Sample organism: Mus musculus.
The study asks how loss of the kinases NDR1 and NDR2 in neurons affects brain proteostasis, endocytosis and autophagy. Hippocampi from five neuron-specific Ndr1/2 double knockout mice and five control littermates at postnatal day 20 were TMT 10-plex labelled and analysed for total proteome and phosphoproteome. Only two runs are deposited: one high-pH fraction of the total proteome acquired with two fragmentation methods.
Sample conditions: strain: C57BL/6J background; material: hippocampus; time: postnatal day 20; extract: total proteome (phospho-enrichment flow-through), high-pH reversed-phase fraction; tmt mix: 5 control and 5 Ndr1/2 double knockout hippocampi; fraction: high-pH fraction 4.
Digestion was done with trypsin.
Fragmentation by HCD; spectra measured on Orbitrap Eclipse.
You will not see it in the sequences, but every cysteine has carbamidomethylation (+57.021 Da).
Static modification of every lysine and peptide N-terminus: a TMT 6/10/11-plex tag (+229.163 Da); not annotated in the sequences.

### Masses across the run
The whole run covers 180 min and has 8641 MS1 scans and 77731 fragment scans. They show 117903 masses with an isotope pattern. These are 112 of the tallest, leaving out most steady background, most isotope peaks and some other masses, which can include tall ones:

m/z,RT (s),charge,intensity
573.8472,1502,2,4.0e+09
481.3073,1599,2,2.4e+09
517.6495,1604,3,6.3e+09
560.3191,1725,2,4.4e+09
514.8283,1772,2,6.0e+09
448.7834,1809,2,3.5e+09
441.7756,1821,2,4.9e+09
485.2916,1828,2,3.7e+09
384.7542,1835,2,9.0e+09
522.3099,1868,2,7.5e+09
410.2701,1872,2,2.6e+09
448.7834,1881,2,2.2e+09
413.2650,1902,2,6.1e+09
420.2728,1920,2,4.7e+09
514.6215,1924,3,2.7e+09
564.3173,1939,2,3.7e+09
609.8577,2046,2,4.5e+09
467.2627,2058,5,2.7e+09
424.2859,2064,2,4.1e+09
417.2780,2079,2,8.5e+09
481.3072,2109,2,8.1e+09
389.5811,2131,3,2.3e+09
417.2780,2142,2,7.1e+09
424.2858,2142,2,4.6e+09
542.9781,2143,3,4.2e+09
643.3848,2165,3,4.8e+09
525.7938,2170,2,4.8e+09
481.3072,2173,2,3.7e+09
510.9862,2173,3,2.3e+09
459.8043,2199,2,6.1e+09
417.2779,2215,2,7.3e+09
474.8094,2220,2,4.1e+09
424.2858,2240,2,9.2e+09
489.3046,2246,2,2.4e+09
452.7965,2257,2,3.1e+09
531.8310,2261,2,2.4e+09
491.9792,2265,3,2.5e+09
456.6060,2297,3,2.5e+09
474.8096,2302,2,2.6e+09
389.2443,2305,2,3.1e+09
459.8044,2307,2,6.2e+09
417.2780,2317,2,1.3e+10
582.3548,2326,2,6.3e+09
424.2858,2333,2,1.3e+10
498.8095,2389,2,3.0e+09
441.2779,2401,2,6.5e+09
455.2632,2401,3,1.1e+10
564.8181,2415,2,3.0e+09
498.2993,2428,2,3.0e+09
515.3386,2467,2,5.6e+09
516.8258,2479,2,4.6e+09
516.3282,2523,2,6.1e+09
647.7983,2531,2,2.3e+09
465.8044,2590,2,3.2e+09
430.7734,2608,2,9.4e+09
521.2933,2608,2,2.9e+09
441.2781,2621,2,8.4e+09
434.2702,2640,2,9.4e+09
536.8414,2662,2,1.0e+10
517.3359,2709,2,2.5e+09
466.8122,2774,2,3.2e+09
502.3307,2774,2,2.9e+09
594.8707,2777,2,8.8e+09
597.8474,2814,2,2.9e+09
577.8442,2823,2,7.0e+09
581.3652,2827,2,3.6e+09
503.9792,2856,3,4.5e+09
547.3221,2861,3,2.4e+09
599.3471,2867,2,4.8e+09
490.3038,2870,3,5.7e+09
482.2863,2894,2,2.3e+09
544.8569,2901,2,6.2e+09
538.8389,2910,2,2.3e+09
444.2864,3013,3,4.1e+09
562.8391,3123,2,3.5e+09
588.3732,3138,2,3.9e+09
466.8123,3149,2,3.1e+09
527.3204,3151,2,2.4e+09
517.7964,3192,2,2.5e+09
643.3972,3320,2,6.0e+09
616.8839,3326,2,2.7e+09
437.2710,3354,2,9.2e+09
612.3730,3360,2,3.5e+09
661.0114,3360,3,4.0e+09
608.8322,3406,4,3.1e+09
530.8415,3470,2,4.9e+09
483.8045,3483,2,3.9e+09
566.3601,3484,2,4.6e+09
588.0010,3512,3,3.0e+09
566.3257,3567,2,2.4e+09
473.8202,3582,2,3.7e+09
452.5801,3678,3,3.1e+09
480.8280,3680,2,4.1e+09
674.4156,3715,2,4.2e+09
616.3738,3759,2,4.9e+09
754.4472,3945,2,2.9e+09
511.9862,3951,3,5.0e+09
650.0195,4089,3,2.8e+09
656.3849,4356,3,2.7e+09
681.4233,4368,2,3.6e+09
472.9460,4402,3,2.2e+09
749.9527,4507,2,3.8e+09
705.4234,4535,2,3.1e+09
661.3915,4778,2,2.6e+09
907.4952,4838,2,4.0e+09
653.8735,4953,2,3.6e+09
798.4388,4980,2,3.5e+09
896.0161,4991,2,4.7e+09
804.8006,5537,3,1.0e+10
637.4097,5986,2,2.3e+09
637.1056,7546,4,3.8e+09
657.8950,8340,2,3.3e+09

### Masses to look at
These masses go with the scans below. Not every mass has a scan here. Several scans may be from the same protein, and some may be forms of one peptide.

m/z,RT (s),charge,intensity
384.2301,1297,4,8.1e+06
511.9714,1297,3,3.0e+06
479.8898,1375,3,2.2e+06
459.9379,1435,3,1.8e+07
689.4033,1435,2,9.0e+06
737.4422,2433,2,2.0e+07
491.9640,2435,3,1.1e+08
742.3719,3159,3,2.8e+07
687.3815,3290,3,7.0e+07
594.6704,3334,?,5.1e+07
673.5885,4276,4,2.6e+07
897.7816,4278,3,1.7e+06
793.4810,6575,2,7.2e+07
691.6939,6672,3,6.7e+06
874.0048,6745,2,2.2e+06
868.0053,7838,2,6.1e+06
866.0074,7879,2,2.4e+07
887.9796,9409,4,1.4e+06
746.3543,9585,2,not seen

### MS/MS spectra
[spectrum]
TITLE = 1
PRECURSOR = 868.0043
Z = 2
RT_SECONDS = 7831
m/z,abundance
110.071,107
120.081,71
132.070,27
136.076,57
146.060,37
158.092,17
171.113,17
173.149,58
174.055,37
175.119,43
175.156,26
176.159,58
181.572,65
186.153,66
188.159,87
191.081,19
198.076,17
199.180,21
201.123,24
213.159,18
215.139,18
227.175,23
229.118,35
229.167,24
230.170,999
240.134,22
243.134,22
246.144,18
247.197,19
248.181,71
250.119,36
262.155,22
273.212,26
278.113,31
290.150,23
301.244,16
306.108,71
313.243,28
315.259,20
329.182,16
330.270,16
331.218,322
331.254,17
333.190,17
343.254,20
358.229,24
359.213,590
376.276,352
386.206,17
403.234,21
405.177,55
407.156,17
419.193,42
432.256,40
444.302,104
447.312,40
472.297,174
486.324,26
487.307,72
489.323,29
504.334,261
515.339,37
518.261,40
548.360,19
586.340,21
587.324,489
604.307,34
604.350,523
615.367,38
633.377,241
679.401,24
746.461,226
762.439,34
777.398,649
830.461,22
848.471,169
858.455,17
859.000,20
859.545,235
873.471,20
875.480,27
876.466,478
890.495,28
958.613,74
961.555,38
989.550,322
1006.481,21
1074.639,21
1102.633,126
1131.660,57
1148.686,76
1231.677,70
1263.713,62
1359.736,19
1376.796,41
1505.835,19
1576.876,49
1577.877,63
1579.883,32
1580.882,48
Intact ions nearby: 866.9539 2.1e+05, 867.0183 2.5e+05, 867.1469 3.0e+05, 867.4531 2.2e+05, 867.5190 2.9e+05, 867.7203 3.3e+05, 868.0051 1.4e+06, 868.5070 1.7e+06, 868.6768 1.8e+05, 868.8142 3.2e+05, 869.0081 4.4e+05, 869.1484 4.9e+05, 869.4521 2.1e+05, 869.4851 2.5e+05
Explained peaks: 199.18 -> internal LL-CO, 201.12 -> internal ID-CO, 213.16 -> internal VL, 215.14 -> internal LE-CO, 227.18 -> internal LL, 229.12 -> internal ID, 230.17 -> intact tag, 243.13 -> internal LE, 262.16 -> internal W[+3.9949]V-CO, 278.11 -> internal DW[+3.9949]-CO, 290.15 -> internal W[+3.9949]V, 306.11 -> internal DW[+3.9949], 331.22 -> a1, 359.21 -> b1, 376.28 -> y1, 403.23 -> internal W[+3.9949]VL, 405.18 -> internal DW[+3.9949]V, 419.19 -> internal IDW[+3.9949], 444.30 -> a2, 472.30 -> b2, 486.32 -> y2-H2O, 487.31 -> y2-NH3, 504.33 -> y2, 518.26 -> internal IDW[+3.9949]V, 587.32 -> b3, 615.37 -> y3-H2O, 633.38 -> y3, 746.46 -> y4, 777.40 -> b4, 848.47 -> a5, 858.46 -> b5-H2O, 859.00 -> prec-H2O(2+), 859.55 -> y5, 876.47 -> b5, 958.61 -> y6, 961.56 -> a6, 989.55 -> b6, 1074.64 -> a7, 1102.63 -> b7, 1131.66 -> y7-NH3, 1148.69 -> y7, 1231.68 -> b8, 1263.71 -> y8, 1359.74 -> b9, 1376.80 -> y9
Top hit: EIDW[+3.9949]VLLEQK [0.90]

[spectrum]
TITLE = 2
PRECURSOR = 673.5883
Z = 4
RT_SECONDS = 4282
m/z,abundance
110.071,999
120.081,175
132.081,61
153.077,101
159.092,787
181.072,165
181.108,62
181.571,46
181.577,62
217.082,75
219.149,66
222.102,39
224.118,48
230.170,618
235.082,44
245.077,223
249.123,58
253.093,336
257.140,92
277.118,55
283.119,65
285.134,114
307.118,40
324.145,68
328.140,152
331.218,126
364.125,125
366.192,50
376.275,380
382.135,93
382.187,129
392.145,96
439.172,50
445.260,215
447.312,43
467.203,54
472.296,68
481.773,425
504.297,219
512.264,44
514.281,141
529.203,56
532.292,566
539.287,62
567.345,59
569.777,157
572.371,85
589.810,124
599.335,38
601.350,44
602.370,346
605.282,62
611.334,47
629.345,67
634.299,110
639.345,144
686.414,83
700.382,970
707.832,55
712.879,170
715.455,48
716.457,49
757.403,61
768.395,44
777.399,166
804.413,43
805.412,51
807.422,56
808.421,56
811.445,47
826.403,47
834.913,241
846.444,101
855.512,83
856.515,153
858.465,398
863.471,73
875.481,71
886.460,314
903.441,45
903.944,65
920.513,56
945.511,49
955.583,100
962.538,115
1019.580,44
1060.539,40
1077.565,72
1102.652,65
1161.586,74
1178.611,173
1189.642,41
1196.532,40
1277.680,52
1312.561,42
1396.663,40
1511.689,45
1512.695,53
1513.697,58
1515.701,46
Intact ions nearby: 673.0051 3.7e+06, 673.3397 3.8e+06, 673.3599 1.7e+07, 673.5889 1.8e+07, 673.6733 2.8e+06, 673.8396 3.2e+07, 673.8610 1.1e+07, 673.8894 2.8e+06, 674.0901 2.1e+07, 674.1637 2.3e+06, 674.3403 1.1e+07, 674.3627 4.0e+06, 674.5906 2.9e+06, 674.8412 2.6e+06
Explained peaks: 110.07 -> H immonium, 120.08 -> F immonium, 159.09 -> W immonium, 217.08 -> internal TD, 230.17 -> intact tag, 245.08 -> internal DE, 249.12 -> internal EF-CO, 253.09 -> internal HD, 277.12 -> internal EF, 324.15 -> internal WH, 331.22 -> b1, 364.13 -> internal HDE-H2O, 376.28 -> y1, 382.14 -> internal HDE, 392.15 -> internal DEF, 439.17 -> internal WHD, 445.26 -> b2, 481.77 -> y6(2+), 504.30 -> a3, 512.26 -> b7(2+), 514.28 -> b3-H2O, 529.20 -> internal HDEF, 532.29 -> b3, 539.29 -> y7(2+), 569.78 -> b8(2+), 572.37 -> y3-NH3, 589.81 -> y8(2+), 601.35 -> a4, 611.33 -> b4-H2O, 629.35 -> b4, 634.30 -> b9(2+), 639.35 -> y9(2+), 686.41 -> y4-NH3, 700.38 -> b5, 707.83 -> b10(2+), 712.88 -> y10(2+), 768.40 -> y11-H2O(2+), 777.40 -> y11(2+), 826.40 -> y12-NH3(2+), 834.91 -> y12(2+), 846.44 -> y5-NH3, 858.47 -> a6, 863.47 -> y5, 886.46 -> b6, 903.44 -> y13(2+), 903.94 -> y13(2+) iso1, 945.51 -> y6-NH3, 962.54 -> y6, 1060.54 -> y7-NH3, 1077.57 -> y7, 1161.59 -> y8-NH3, 1178.61 -> y8, 1277.68 -> y9
Top hit: TNSPAWHDEFVTDVCNGRK [0.99]

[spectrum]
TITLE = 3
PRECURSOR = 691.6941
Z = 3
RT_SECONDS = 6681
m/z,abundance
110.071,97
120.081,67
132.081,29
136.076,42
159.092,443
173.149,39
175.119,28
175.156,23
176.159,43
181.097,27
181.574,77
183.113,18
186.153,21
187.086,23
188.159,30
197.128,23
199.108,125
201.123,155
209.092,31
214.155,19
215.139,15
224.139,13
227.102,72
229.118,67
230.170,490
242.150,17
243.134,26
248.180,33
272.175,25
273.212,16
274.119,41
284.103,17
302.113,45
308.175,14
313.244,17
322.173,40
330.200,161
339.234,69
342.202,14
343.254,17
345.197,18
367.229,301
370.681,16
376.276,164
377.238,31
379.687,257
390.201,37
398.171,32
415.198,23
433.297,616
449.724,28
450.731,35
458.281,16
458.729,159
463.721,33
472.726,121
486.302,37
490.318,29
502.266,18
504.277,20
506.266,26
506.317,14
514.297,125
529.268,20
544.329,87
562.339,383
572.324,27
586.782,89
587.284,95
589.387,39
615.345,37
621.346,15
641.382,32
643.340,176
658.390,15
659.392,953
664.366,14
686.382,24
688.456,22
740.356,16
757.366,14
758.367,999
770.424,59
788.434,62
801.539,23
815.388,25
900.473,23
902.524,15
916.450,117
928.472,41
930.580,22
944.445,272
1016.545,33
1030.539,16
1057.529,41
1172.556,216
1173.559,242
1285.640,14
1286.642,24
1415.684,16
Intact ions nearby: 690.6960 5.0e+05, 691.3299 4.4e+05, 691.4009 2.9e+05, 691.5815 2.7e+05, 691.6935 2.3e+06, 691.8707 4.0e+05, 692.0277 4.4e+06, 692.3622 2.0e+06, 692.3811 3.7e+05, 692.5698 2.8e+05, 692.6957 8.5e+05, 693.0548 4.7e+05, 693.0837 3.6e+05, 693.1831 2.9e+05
Explained peaks: 110.07 -> H immonium, 120.08 -> F immonium, 159.09 -> W immonium, 199.11 -> internal EP-CO, 201.12 -> internal ID-CO, 209.09 -> internal EP-H2O, 215.14 -> internal LE-CO, 227.10 -> internal EP, 229.12 -> internal ID, 230.17 -> intact tag, 243.13 -> internal LE, 274.12 -> internal DW-CO, 302.11 -> internal DW, 322.17 -> b3(2+), 330.20 -> y4(2+), 339.23 -> a1, 342.20 -> internal IDL, 367.23 -> b1, 370.68 -> b4-H2O(2+), 376.28 -> y1, 379.69 -> b4(2+), 415.20 -> internal DWI, 433.30 -> y2, 463.72 -> b5-H2O(2+), 472.73 -> b5(2+), 486.30 -> a2, 514.30 -> b2, 529.27 -> b6(2+), 544.33 -> y3-H2O, 562.34 -> y3, 586.78 -> b7(2+), 587.28 -> b7(2+) iso1, 615.35 -> a3, 641.38 -> y4-H2O, 643.34 -> b3, 659.39 -> y4, 740.36 -> b4-H2O, 758.37 -> b4, 770.42 -> y5-H2O, 788.43 -> y5, 916.45 -> a5, 944.45 -> b5, 1016.55 -> y7, 1057.53 -> b6, 1172.56 -> b7, 1173.56 -> b7 iso1, 1285.64 -> b8
Top hit: HFEDWIDLEPEGK [0.99]

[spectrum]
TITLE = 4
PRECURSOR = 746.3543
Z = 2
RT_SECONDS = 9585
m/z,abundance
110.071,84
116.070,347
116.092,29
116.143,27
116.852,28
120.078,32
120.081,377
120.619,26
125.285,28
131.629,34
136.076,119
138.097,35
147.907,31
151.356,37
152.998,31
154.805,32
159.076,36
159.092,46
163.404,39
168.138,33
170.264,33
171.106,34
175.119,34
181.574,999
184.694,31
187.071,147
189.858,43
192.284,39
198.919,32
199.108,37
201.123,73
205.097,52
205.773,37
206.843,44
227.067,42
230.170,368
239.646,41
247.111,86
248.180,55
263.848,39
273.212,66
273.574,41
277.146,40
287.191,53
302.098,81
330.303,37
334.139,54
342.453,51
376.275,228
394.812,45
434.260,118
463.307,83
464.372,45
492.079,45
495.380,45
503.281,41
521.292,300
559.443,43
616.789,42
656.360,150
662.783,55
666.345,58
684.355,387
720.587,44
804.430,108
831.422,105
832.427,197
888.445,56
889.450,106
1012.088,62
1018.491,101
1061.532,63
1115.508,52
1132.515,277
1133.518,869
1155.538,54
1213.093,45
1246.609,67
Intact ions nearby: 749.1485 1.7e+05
Explained peaks: 116.07 -> y1, 120.08 -> F immonium, 136.08 -> Y immonium, 230.17 -> intact tag, 247.11 -> y2, 287.19 -> b1, 302.10 -> internal GED, 334.14 -> internal FGE, 434.26 -> b2, 503.28 -> b3-H2O, 521.29 -> b3, 656.36 -> a4, 666.35 -> b4-H2O, 684.36 -> b4, 831.42 -> b5, 888.45 -> b6, 1132.52 -> b8
Top hit: GFSYFGEDLMP [0.99]

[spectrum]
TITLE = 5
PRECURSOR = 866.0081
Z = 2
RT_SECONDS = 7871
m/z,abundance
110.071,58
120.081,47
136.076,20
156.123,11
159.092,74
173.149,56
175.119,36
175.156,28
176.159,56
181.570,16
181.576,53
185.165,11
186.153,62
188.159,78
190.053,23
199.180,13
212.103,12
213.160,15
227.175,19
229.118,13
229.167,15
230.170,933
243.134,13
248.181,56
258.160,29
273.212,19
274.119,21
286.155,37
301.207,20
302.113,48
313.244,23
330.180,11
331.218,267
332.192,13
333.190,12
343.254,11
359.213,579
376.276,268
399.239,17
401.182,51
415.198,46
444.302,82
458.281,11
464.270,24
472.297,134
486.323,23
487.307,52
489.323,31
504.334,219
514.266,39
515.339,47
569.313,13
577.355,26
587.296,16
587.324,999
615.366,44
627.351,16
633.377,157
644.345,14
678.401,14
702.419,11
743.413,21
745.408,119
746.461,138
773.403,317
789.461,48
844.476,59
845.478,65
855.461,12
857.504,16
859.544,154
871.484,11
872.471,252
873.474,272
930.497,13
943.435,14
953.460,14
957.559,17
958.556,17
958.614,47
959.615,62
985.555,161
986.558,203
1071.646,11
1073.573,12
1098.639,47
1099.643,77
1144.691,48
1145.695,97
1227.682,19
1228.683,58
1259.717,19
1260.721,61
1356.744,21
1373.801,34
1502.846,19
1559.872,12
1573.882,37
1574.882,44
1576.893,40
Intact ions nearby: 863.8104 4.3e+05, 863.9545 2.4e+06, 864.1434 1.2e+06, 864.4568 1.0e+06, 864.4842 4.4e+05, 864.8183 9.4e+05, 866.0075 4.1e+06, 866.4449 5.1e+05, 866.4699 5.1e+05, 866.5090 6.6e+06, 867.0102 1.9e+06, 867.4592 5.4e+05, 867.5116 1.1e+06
Against scan 1, the neutral mass is about 3.99 Da lighter. Shared peaks include scan 1's b2, b3, y1, y2, y3, y4, y5 and y6. Moved by the same mass: that scan's b4 to 773.40, b5 to 872.47, b6 to 985.56, b7 to 1098.64, b8 to 1227.68.
Explained peaks: 159.09 -> W immonium, 185.17 -> internal VL-CO, 199.18 -> internal LL-CO, 213.16 -> internal VL, 227.18 -> internal LL, 229.12 -> internal ID, 230.17 -> intact tag, 243.13 -> internal LE, 258.16 -> internal WV-CO, 274.12 -> internal DW-CO, 286.16 -> internal WV, 302.11 -> internal DW, 331.22 -> a1, 359.21 -> b1, 376.28 -> y1, 399.24 -> internal WVL, 401.18 -> internal DWV, 415.20 -> internal IDW, 444.30 -> a2, 472.30 -> b2, 486.32 -> y2-H2O, 487.31 -> y2-NH3, 504.33 -> y2, 514.27 -> internal IDWV, 569.31 -> b3-H2O, 587.32 -> b3, 615.37 -> y3-H2O, 633.38 -> y3, 745.41 -> a4, 746.46 -> y4, 773.40 -> b4, 844.48 -> a5, 859.54 -> y5, 872.47 -> b5, 873.47 -> b5 iso1, 957.56 -> a6, 958.56 -> a6 iso1, 958.61 -> y6, 985.56 -> b6, 1098.64 -> b7, 1144.69 -> y7, 1227.68 -> b8, 1259.72 -> y8
Top hit: EIDWVLLEQK [0.99]

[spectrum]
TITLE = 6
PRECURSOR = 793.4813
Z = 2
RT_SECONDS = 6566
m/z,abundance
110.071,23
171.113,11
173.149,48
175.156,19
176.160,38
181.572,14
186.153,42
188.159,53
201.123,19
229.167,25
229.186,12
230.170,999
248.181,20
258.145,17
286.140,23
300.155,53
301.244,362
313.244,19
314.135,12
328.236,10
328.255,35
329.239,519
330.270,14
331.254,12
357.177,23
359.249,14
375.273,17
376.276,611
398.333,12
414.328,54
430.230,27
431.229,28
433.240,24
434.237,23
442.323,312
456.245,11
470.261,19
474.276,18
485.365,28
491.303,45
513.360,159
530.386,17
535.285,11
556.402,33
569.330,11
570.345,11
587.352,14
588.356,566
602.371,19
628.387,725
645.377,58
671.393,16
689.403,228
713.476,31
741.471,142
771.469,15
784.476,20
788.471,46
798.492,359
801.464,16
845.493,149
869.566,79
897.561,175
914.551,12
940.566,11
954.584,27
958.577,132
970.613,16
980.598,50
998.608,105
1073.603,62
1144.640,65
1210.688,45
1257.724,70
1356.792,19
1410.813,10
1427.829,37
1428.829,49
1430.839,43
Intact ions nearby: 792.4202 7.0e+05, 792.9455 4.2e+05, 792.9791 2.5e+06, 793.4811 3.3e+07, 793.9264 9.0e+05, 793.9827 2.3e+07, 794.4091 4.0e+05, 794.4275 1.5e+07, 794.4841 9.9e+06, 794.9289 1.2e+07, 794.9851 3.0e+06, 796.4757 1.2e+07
Explained peaks: 171.11 -> internal LG, 201.12 -> internal VT, 230.17 -> intact tag, 258.15 -> internal GVT, 286.14 -> internal DLG, 300.16 -> internal LAD, 301.24 -> a1, 314.14 -> internal TPD, 329.24 -> b1, 357.18 -> internal ADLG, 359.25 -> y1-NH3, 376.28 -> y1, 414.33 -> a2, 442.32 -> b2, 474.28 -> y2-NH3, 485.37 -> a3, 491.30 -> y2, 513.36 -> b3, 570.35 -> y3-H2O, 588.36 -> y3, 628.39 -> b4, 671.39 -> y4-H2O, 689.40 -> y4, 713.48 -> a5, 741.47 -> b5, 784.48 -> prec-H2O(2+), 788.47 -> y5, 798.49 -> b6, 845.49 -> y6, 869.57 -> a7, 897.56 -> b7, 940.57 -> y7-H2O, 958.58 -> y7, 970.61 -> a8, 980.60 -> b8-H2O, 998.61 -> b8, 1073.60 -> y8, 1144.64 -> y9, 1210.69 -> b10, 1257.72 -> y10
Top hit: VLADLGVTPDK [0.99]

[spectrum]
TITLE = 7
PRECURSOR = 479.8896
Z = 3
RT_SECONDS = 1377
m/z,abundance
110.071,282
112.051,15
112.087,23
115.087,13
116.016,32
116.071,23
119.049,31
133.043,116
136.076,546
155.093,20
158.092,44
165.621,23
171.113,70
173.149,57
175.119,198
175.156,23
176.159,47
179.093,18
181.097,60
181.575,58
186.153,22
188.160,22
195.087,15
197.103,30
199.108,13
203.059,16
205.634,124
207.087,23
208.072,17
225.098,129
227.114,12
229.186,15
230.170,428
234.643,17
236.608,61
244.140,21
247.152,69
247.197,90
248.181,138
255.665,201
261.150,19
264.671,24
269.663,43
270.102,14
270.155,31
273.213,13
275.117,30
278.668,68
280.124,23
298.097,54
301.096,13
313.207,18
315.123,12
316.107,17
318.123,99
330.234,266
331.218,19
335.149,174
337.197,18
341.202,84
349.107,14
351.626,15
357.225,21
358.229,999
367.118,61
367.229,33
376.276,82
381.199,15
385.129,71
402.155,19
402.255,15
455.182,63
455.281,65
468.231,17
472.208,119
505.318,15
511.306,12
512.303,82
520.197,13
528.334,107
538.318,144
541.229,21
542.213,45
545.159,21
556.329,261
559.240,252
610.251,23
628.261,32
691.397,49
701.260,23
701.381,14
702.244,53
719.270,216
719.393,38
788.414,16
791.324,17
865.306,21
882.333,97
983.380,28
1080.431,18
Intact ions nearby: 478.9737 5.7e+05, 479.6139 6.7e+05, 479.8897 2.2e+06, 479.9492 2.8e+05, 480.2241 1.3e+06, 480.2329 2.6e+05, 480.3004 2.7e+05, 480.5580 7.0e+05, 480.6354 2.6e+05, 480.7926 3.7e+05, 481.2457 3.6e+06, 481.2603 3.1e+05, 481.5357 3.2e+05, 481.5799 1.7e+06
Explained peaks: 110.07 -> H immonium, 112.09 -> R-NH3 immonium, 133.04 -> C(cam) immonium, 136.08 -> Y immonium, 158.09 -> y1-NH3, 171.11 -> internal PT-CO, 175.12 -> y1, 181.10 -> internal PT-H2O, 197.10 -> internal SH-CO, 199.11 -> internal PT, 207.09 -> internal SH-H2O, 225.10 -> internal SH, 230.17 -> intact tag, 236.61 -> y3(2+), 270.10 -> internal HC-CO, 280.12 -> y4(2+), 298.10 -> internal HC, 318.12 -> y2-NH3, 330.23 -> a1, 335.15 -> y2, 351.63 -> y5-NH3(2+), 358.23 -> b1, 367.12 -> internal CSH-H2O, 385.13 -> internal CSH, 455.18 -> y3-NH3, 455.28 -> b2, 472.21 -> y3, 528.33 -> a3, 538.32 -> b3-H2O, 541.23 -> y4-H2O, 542.21 -> y4-NH3, 545.16 -> internal CSHC, 556.33 -> b3, 559.24 -> y4, 691.40 -> a4, 701.26 -> y5-H2O, 701.38 -> b4-H2O, 702.24 -> y5-NH3, 719.27 -> y5, 719.39 -> b4, 865.31 -> y6-NH3, 882.33 -> y6, 983.38 -> y7, 1080.43 -> y8
Top hit: QPTYCSHCR [0.99]

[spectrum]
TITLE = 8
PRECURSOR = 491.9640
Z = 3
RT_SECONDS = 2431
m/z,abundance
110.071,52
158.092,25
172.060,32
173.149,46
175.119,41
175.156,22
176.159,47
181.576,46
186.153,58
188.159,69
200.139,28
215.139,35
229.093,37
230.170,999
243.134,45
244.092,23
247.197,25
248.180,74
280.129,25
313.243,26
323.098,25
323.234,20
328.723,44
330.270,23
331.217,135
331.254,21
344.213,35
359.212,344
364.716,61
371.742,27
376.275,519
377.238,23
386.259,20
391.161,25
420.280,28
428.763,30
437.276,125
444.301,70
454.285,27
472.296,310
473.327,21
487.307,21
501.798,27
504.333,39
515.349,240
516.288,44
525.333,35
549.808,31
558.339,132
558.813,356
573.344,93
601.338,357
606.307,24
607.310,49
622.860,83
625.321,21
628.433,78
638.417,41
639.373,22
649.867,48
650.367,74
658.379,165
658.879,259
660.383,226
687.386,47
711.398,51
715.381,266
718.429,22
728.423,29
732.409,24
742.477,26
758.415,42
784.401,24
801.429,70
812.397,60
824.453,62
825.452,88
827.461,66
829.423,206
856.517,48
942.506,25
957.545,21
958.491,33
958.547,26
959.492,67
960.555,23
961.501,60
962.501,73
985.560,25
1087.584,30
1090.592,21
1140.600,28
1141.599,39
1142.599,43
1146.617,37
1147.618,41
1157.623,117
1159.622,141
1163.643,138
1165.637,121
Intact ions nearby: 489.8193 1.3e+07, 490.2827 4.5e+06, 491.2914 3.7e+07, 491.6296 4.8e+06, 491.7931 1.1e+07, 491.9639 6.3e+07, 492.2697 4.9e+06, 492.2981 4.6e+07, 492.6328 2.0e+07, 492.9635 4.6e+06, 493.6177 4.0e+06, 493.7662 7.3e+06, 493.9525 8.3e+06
Explained peaks: 230.17 -> intact tag, 323.23 -> y3(2+), 331.22 -> a1, 359.21 -> b1, 371.74 -> y4-NH3(2+), 376.28 -> y1, 428.76 -> y5-NH3(2+), 437.28 -> y5(2+), 444.30 -> a2, 454.29 -> b2-H2O, 472.30 -> b2, 501.80 -> y6(2+), 515.35 -> y2-NH3, 549.81 -> b7(2+), 558.34 -> y7(2+), 573.34 -> a3, 601.34 -> b3, 628.43 -> y3-NH3, 687.39 -> a4, 715.38 -> b4, 742.48 -> y4-NH3, 801.43 -> a5, 812.40 -> b5-NH3, 829.42 -> b5, 856.52 -> y5-NH3, 942.51 -> b6, 985.56 -> y6-NH3
Top hit: ELENNIRK [0.99]

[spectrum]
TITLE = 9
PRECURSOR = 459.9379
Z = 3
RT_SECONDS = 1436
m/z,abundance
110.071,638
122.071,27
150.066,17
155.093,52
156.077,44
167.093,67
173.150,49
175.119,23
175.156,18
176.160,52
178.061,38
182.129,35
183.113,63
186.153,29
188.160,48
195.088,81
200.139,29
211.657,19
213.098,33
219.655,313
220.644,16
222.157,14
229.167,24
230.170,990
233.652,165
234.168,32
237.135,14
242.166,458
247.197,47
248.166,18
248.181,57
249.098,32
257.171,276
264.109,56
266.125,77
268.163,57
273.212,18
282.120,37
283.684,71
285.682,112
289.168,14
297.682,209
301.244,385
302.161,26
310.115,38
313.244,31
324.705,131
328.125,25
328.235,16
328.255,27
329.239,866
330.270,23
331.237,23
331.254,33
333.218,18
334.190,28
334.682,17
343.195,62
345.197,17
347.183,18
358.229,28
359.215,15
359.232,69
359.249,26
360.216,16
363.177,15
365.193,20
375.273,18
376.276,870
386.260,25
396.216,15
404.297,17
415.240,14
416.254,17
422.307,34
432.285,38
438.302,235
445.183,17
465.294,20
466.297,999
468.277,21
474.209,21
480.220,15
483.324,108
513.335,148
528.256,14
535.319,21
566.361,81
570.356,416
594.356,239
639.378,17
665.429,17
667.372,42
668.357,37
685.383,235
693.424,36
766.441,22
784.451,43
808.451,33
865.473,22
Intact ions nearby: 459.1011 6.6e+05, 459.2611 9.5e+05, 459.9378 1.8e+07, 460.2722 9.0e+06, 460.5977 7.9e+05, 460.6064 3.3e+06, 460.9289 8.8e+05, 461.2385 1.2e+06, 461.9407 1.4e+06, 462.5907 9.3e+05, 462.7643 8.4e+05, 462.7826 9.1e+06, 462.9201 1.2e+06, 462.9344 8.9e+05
Explained peaks: 110.07 -> H immonium, 167.09 -> internal GH-CO, 195.09 -> internal GH, 230.17 -> intact tag, 233.65 -> b2(2+), 257.17 -> y2(2+), 266.13 -> internal HQ, 285.68 -> y3(2+), 289.17 -> b3-NH3(2+), 297.68 -> b3(2+), 301.24 -> a1, 310.12 -> internal N[+0.9840]GH, 329.24 -> b1, 334.68 -> y4-NH3(2+), 343.20 -> y4(2+), 359.25 -> y1-NH3, 365.19 -> internal HQV, 376.28 -> y1, 396.22 -> b5-NH3(2+), 438.30 -> a2, 466.30 -> b2, 480.22 -> internal HQVN[+0.9840], 513.34 -> y2, 566.36 -> a3, 570.36 -> y3, 594.36 -> b3, 665.43 -> a4, 667.37 -> y4-H2O, 668.36 -> y4-NH3, 685.38 -> y4, 693.42 -> b4, 784.45 -> y5, 808.45 -> b5, 865.47 -> b6
Top hit: VHQVN[+0.9840]GHK [0.99]

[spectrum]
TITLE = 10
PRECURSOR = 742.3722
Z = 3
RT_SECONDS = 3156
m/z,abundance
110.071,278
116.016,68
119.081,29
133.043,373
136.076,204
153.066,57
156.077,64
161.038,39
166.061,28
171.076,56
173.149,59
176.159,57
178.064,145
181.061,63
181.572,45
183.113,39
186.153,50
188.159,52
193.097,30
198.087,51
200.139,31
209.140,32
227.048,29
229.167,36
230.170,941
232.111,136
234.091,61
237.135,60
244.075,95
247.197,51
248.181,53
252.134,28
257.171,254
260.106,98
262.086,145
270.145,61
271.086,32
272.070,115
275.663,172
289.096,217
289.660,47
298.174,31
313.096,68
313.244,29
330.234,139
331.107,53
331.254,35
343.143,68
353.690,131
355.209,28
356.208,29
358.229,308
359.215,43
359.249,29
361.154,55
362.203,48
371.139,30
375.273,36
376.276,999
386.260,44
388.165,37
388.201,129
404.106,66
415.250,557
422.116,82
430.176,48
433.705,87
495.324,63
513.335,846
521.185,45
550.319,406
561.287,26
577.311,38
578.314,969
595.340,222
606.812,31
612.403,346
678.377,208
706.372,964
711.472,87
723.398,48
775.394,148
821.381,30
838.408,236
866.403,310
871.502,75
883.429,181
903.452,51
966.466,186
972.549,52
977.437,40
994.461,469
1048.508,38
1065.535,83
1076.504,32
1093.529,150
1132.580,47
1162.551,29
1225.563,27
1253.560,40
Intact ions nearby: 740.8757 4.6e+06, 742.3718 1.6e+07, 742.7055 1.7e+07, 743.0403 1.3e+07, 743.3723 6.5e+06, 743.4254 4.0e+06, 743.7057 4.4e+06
Explained peaks: 110.07 -> H immonium, 133.04 -> C(cam) immonium, 136.08 -> Y immonium, 209.14 -> internal VH-CO, 230.17 -> intact tag, 232.11 -> internal VC-CO, 234.09 -> internal CT-CO, 237.14 -> internal VH, 244.08 -> internal CT-H2O, 257.17 -> y2(2+), 260.11 -> internal VC, 262.09 -> internal CT, 289.10 -> internal QC, 330.23 -> a1, 343.14 -> internal VCT-H2O, 358.23 -> b1, 359.25 -> y1-NH3, 361.15 -> internal VCT, 376.28 -> y1, 388.17 -> internal CQV, 404.11 -> internal CTC-H2O, 415.25 -> b2, 422.12 -> internal CTC, 495.32 -> y2-H2O, 513.34 -> y2, 521.19 -> internal VCTC, 550.32 -> a3, 561.29 -> b3-NH3, 578.31 -> b3, 612.40 -> y3, 678.38 -> a4, 706.37 -> b4, 711.47 -> y4, 838.41 -> a5, 866.40 -> b5, 871.50 -> y5, 966.47 -> a6, 972.55 -> y6, 977.44 -> b6-NH3, 994.46 -> b6, 1065.54 -> a7, 1076.50 -> b7-NH3, 1093.53 -> b7, 1132.58 -> y7, 1225.56 -> a8, 1253.56 -> b8
Top hit: QGYQCQVCTCVVHK [0.99]

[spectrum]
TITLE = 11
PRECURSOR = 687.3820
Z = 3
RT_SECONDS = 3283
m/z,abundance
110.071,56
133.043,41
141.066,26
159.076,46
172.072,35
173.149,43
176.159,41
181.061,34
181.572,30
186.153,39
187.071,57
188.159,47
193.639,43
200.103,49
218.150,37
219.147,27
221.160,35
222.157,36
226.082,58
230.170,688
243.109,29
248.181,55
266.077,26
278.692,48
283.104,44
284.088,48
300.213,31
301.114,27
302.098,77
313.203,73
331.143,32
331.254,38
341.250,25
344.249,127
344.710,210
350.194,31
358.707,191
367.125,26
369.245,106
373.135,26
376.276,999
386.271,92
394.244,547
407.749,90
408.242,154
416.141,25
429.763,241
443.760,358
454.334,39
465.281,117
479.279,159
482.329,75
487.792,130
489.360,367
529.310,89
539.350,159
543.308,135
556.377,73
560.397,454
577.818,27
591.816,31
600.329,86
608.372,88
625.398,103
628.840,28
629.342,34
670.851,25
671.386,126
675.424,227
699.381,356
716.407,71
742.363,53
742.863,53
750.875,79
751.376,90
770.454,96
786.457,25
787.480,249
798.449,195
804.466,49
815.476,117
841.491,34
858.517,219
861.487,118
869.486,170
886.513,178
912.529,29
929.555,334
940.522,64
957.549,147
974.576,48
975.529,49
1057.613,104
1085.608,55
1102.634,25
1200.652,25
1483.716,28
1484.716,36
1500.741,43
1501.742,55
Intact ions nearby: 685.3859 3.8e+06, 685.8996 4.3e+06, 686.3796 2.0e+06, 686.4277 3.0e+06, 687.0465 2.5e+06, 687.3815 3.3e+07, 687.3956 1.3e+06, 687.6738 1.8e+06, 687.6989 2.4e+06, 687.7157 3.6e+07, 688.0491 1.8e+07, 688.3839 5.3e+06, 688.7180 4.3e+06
Explained peaks: 133.04 -> C(cam) immonium, 159.08 -> internal GE-CO, 172.07 -> internal NG, 187.07 -> internal GE, 193.64 -> b1(2+), 200.10 -> internal AQ, 230.17 -> intact tag, 243.11 -> internal QN, 278.69 -> b3(2+), 283.10 -> internal NGE-H2O, 284.09 -> internal GED-H2O, 301.11 -> internal NGE, 302.10 -> internal GED, 331.14 -> internal LGC, 350.19 -> b4-NH3(2+), 358.71 -> b4(2+), 373.14 -> internal GEDA, 376.28 -> y1, 386.27 -> b1, 408.24 -> b5(2+), 416.14 -> internal NGED, 443.76 -> b6(2+), 479.28 -> b7(2+), 482.33 -> b2-NH3, 489.36 -> y2, 539.35 -> b3-NH3, 543.31 -> b8(2+), 556.38 -> b3, 560.40 -> y3, 591.82 -> b9-NH3(2+), 600.33 -> b9(2+), 628.84 -> b10(2+), 629.34 -> b10(2+) iso1, 675.42 -> y4, 699.38 -> b4-NH3, 716.41 -> b4, 742.36 -> b12-NH3(2+), 742.86 -> b12-NH3(2+) iso1, 750.88 -> b12(2+), 751.38 -> b12(2+) iso1, 786.46 -> y5-H2O, 787.48 -> a5, 798.45 -> b5-NH3, 804.47 -> y5, 815.48 -> b5, 858.52 -> a6, 861.49 -> y6, 869.49 -> b6-NH3, 886.51 -> b6, 929.56 -> a7, 940.52 -> b7-NH3, 957.55 -> b7, 975.53 -> y7, 1057.61 -> a8, 1085.61 -> b8, 1483.72 -> b12-NH3, 1484.72 -> b12-NH3 iso1, 1500.74 -> b12, 1501.74 -> b12 iso1
Top hit: RLGCVAAQNGEDAIK [0.99]

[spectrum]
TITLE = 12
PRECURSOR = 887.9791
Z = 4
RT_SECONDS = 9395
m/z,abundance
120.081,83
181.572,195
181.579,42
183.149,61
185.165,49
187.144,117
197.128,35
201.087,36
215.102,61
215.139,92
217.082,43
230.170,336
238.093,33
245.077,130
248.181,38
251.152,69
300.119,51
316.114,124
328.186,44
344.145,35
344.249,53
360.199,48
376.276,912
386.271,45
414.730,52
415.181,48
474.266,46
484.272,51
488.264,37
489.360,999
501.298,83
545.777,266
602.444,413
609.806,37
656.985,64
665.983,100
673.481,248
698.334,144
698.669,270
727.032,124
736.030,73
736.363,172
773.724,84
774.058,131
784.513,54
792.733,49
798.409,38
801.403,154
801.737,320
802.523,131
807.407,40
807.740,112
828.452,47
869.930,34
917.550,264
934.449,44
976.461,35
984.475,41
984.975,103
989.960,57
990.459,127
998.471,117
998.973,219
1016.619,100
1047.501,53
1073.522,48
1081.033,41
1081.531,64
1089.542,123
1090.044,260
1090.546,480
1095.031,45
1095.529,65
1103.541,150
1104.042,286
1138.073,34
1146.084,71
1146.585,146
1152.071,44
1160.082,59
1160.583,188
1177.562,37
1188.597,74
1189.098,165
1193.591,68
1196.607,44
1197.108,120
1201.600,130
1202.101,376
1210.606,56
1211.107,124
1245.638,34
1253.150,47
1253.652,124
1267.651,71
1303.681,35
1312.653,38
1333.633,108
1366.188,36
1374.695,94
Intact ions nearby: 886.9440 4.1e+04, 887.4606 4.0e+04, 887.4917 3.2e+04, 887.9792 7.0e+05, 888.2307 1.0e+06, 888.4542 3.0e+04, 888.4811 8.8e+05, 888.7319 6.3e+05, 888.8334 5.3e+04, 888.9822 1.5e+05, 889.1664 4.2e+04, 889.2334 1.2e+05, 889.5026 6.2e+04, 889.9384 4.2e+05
Explained peaks: 120.08 -> F immonium, 187.14 -> internal LT-CO, 197.13 -> internal LT-H2O, 201.09 -> internal EA, 215.10 -> internal DV, 215.14 -> internal LT, 217.08 -> internal DE-CO, 230.17 -> intact tag, 245.08 -> internal DE, 251.15 -> b2(2+), 316.11 -> internal DEA, 328.19 -> internal LVD, 344.15 -> internal VDE, 376.28 -> y1, 386.27 -> b1, 414.73 -> b5(2+), 415.18 -> internal VDEA, 484.27 -> b2-NH3, 488.26 -> b6(2+), 489.36 -> y2, 501.30 -> b2, 545.78 -> b7(2+), 602.44 -> y3, 609.81 -> b8(2+), 665.98 -> b14(3+), 673.48 -> y4, 698.33 -> b15(3+), 698.67 -> b15(3+) iso1, 736.03 -> b16(3+), 736.36 -> b16(3+) iso1, 773.72 -> b17(3+), 774.06 -> b17(3+) iso1, 784.51 -> y5-H2O, 802.52 -> y5, 807.41 -> b18(3+), 807.74 -> b18(3+) iso1, 828.45 -> b5, 917.55 -> y6, 989.96 -> b14-NH3(2+), 990.46 -> b14-NH3(2+) iso1, 998.47 -> b14(2+), 998.97 -> b14(2+) iso1, 1016.62 -> y7, 1073.52 -> b7-NH3, 1090.55 -> b7, 1095.03 -> b16-NH3(2+), 1095.53 -> b16-NH3(2+) iso1, 1103.54 -> b16(2+), 1104.04 -> b16(2+) iso1, 1160.08 -> b17(2+), 1202.10 -> b18-NH3(2+), 1210.61 -> b18(2+), 1211.11 -> b18(2+) iso1, 1333.63 -> b9
Top hit: RDVNNFDQDFTREEPILTLVDEAIIK [0.99]

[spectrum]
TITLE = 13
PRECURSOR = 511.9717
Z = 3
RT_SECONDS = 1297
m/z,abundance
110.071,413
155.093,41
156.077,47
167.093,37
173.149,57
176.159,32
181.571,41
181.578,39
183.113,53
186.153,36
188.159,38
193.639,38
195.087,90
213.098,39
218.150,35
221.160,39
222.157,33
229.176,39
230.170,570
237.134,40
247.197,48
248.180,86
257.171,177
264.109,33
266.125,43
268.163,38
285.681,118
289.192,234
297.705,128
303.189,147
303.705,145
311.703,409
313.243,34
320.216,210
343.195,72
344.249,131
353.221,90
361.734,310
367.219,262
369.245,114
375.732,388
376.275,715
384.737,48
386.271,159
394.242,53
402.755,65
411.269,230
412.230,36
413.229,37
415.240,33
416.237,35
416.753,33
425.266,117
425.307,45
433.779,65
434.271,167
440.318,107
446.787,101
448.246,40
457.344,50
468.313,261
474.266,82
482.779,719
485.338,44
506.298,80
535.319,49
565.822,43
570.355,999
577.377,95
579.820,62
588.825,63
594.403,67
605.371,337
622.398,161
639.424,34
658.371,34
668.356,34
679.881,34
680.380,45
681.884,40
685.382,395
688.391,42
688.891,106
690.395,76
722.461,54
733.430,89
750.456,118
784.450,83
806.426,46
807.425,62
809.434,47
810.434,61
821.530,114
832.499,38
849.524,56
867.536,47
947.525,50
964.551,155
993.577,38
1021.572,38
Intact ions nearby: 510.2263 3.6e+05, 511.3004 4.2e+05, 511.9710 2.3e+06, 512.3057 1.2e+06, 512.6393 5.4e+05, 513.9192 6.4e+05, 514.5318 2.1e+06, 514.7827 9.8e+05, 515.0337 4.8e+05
Compared with scan 9, the neutral mass is about 156.10 Da heavier. The peaks in common include that scan's y1, y2(2+), y3, y3(2+), y4, y4(2+) and y5. Shifted by that mass, divided by the ion's charge: that scan's b1 to 485.34 (b2 here), b2 to 622.40 (b3 here), b2(2+) to 311.70 (b3(2+) here), b3 to 750.46 (b4 here), b3(2+) to 375.73 (b4(2+) here).
Explained peaks: 110.07 -> H immonium, 167.09 -> internal GH-CO, 193.64 -> b1(2+), 195.09 -> internal GH, 230.17 -> intact tag, 237.13 -> internal VH, 257.17 -> y2(2+), 266.13 -> internal HQ, 285.68 -> y3(2+), 303.19 -> b3-NH3(2+), 311.70 -> b3(2+), 343.20 -> y4(2+), 367.22 -> b4-NH3(2+), 375.73 -> b4(2+), 376.28 -> y1, 386.27 -> b1, 416.75 -> b5-NH3(2+), 425.27 -> b5(2+), 448.25 -> y6-NH3(2+), 457.34 -> a2, 468.31 -> b2-NH3, 474.27 -> b6-NH3(2+), 482.78 -> b6(2+), 485.34 -> b2, 506.30 -> prec-NH3(3+), 570.36 -> y3, 579.82 -> b8(2+), 594.40 -> a3, 605.37 -> b3-NH3, 622.40 -> b3, 668.36 -> y4-NH3, 685.38 -> y4, 722.46 -> a4, 733.43 -> b4-NH3, 750.46 -> b4, 784.45 -> y5, 821.53 -> a5, 832.50 -> b5-NH3, 849.52 -> b5, 947.53 -> b6-NH3, 964.55 -> b6, 993.58 -> a7, 1021.57 -> b7
Top hit: RVHQVN[+0.9840]GHK [0.99]

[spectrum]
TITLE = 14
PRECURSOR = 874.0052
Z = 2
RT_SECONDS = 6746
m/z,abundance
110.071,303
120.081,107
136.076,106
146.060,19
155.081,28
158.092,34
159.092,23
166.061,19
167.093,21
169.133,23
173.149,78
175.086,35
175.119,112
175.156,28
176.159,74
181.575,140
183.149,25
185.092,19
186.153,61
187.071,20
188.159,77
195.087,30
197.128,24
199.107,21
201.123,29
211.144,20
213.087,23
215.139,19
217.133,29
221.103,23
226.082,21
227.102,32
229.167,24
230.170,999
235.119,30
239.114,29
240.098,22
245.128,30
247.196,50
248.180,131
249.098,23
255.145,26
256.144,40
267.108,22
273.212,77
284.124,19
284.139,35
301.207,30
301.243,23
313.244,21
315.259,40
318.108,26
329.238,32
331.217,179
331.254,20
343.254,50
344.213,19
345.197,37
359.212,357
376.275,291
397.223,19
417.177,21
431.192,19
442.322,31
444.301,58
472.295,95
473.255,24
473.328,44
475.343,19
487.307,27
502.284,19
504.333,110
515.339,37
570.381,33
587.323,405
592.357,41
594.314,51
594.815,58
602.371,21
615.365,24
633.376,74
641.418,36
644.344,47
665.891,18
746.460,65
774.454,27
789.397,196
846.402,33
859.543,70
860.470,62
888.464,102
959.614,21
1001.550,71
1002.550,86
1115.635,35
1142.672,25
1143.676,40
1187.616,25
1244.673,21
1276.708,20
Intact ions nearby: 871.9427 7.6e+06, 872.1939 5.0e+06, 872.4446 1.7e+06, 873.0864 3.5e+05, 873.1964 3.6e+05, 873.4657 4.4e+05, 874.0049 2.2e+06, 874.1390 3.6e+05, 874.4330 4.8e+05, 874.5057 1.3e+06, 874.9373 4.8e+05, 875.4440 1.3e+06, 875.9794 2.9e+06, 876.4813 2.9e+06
Relative to scan 5, the neutral mass is about 15.99 Da heavier. Shared peaks include that scan's b1, b2, b3, y1, y2, y3, y4 and y5. Moved by the same mass: that scan's b4 to 789.40, b5 to 888.46, b6 to 1001.55.
Explained peaks: 159.09 -> W immonium, 230.17 -> intact tag, 331.22 -> a1, 359.21 -> b1, 376.28 -> y1, 417.18 -> internal DW[+15.9949]V, 431.19 -> internal IDW[+15.9949], 444.30 -> a2, 472.30 -> b2, 487.31 -> y2-NH3, 504.33 -> y2, 587.32 -> b3, 615.37 -> y3-H2O, 633.38 -> y3, 746.46 -> y4, 789.40 -> b4, 859.54 -> y5, 860.47 -> a5, 888.46 -> b5, 1001.55 -> b6, 1002.55 -> b6 iso1, 1142.67 -> y7-H2O
Top hit: EIDW[+15.9949]VLLEQK [0.90]

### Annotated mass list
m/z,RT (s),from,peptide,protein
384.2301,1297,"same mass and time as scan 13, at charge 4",RVHQVN[+0.9840]GHK,Prkce (or a close relative)
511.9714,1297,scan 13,RVHQVN[+0.9840]GHK,Prkce (or a close relative)
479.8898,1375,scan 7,QPTYCSHCR,Prkce (or a close relative)
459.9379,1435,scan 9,VHQVN[+0.9840]GHK,Prkce (or a close relative)
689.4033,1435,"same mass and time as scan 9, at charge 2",VHQVN[+0.9840]GHK,Prkce (or a close relative)
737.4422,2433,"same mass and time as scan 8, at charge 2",ELENNIRK,Prkce
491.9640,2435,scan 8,ELENNIRK,Prkce
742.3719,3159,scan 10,QGYQCQVCTCVVHK,Prkce (or a close relative)
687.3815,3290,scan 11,RLGCVAAQNGEDAIK,Prkce
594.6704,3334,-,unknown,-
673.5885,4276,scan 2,TNSPAWHDEFVTDVCNGRK,Prkce
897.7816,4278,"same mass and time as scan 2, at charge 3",TNSPAWHDEFVTDVCNGRK,Prkce
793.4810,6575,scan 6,VLADLGVTPDK,Prkce
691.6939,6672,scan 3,HFEDWIDLEPEGK,Prkce
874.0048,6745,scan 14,EIDW[+15.9949]VLLEQK,Prkce
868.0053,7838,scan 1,EIDW[+3.9949]VLLEQK,Prkce
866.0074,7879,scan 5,EIDWVLLEQK,Prkce
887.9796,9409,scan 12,RDVNNFDQDFTREEPILTLVDEAIIK,Prkce
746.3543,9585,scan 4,GFSYFGEDLMP,Prkce

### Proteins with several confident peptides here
- Scans 1, 2, 3, 4, 5, 6, 7, 8, 9, 10, 11, 12, 13 and 14: 12 peptides of Protein kinase C epsilon type (Prkce, P16054). These scans cover residues 60-78, 112-124, 163-171, 179-187, 197-210, 302-312, 358-365, 649-663, 670-679, 693-718 and 727-737 of its 737 residues. 4 of the peptides could also come from a close relative.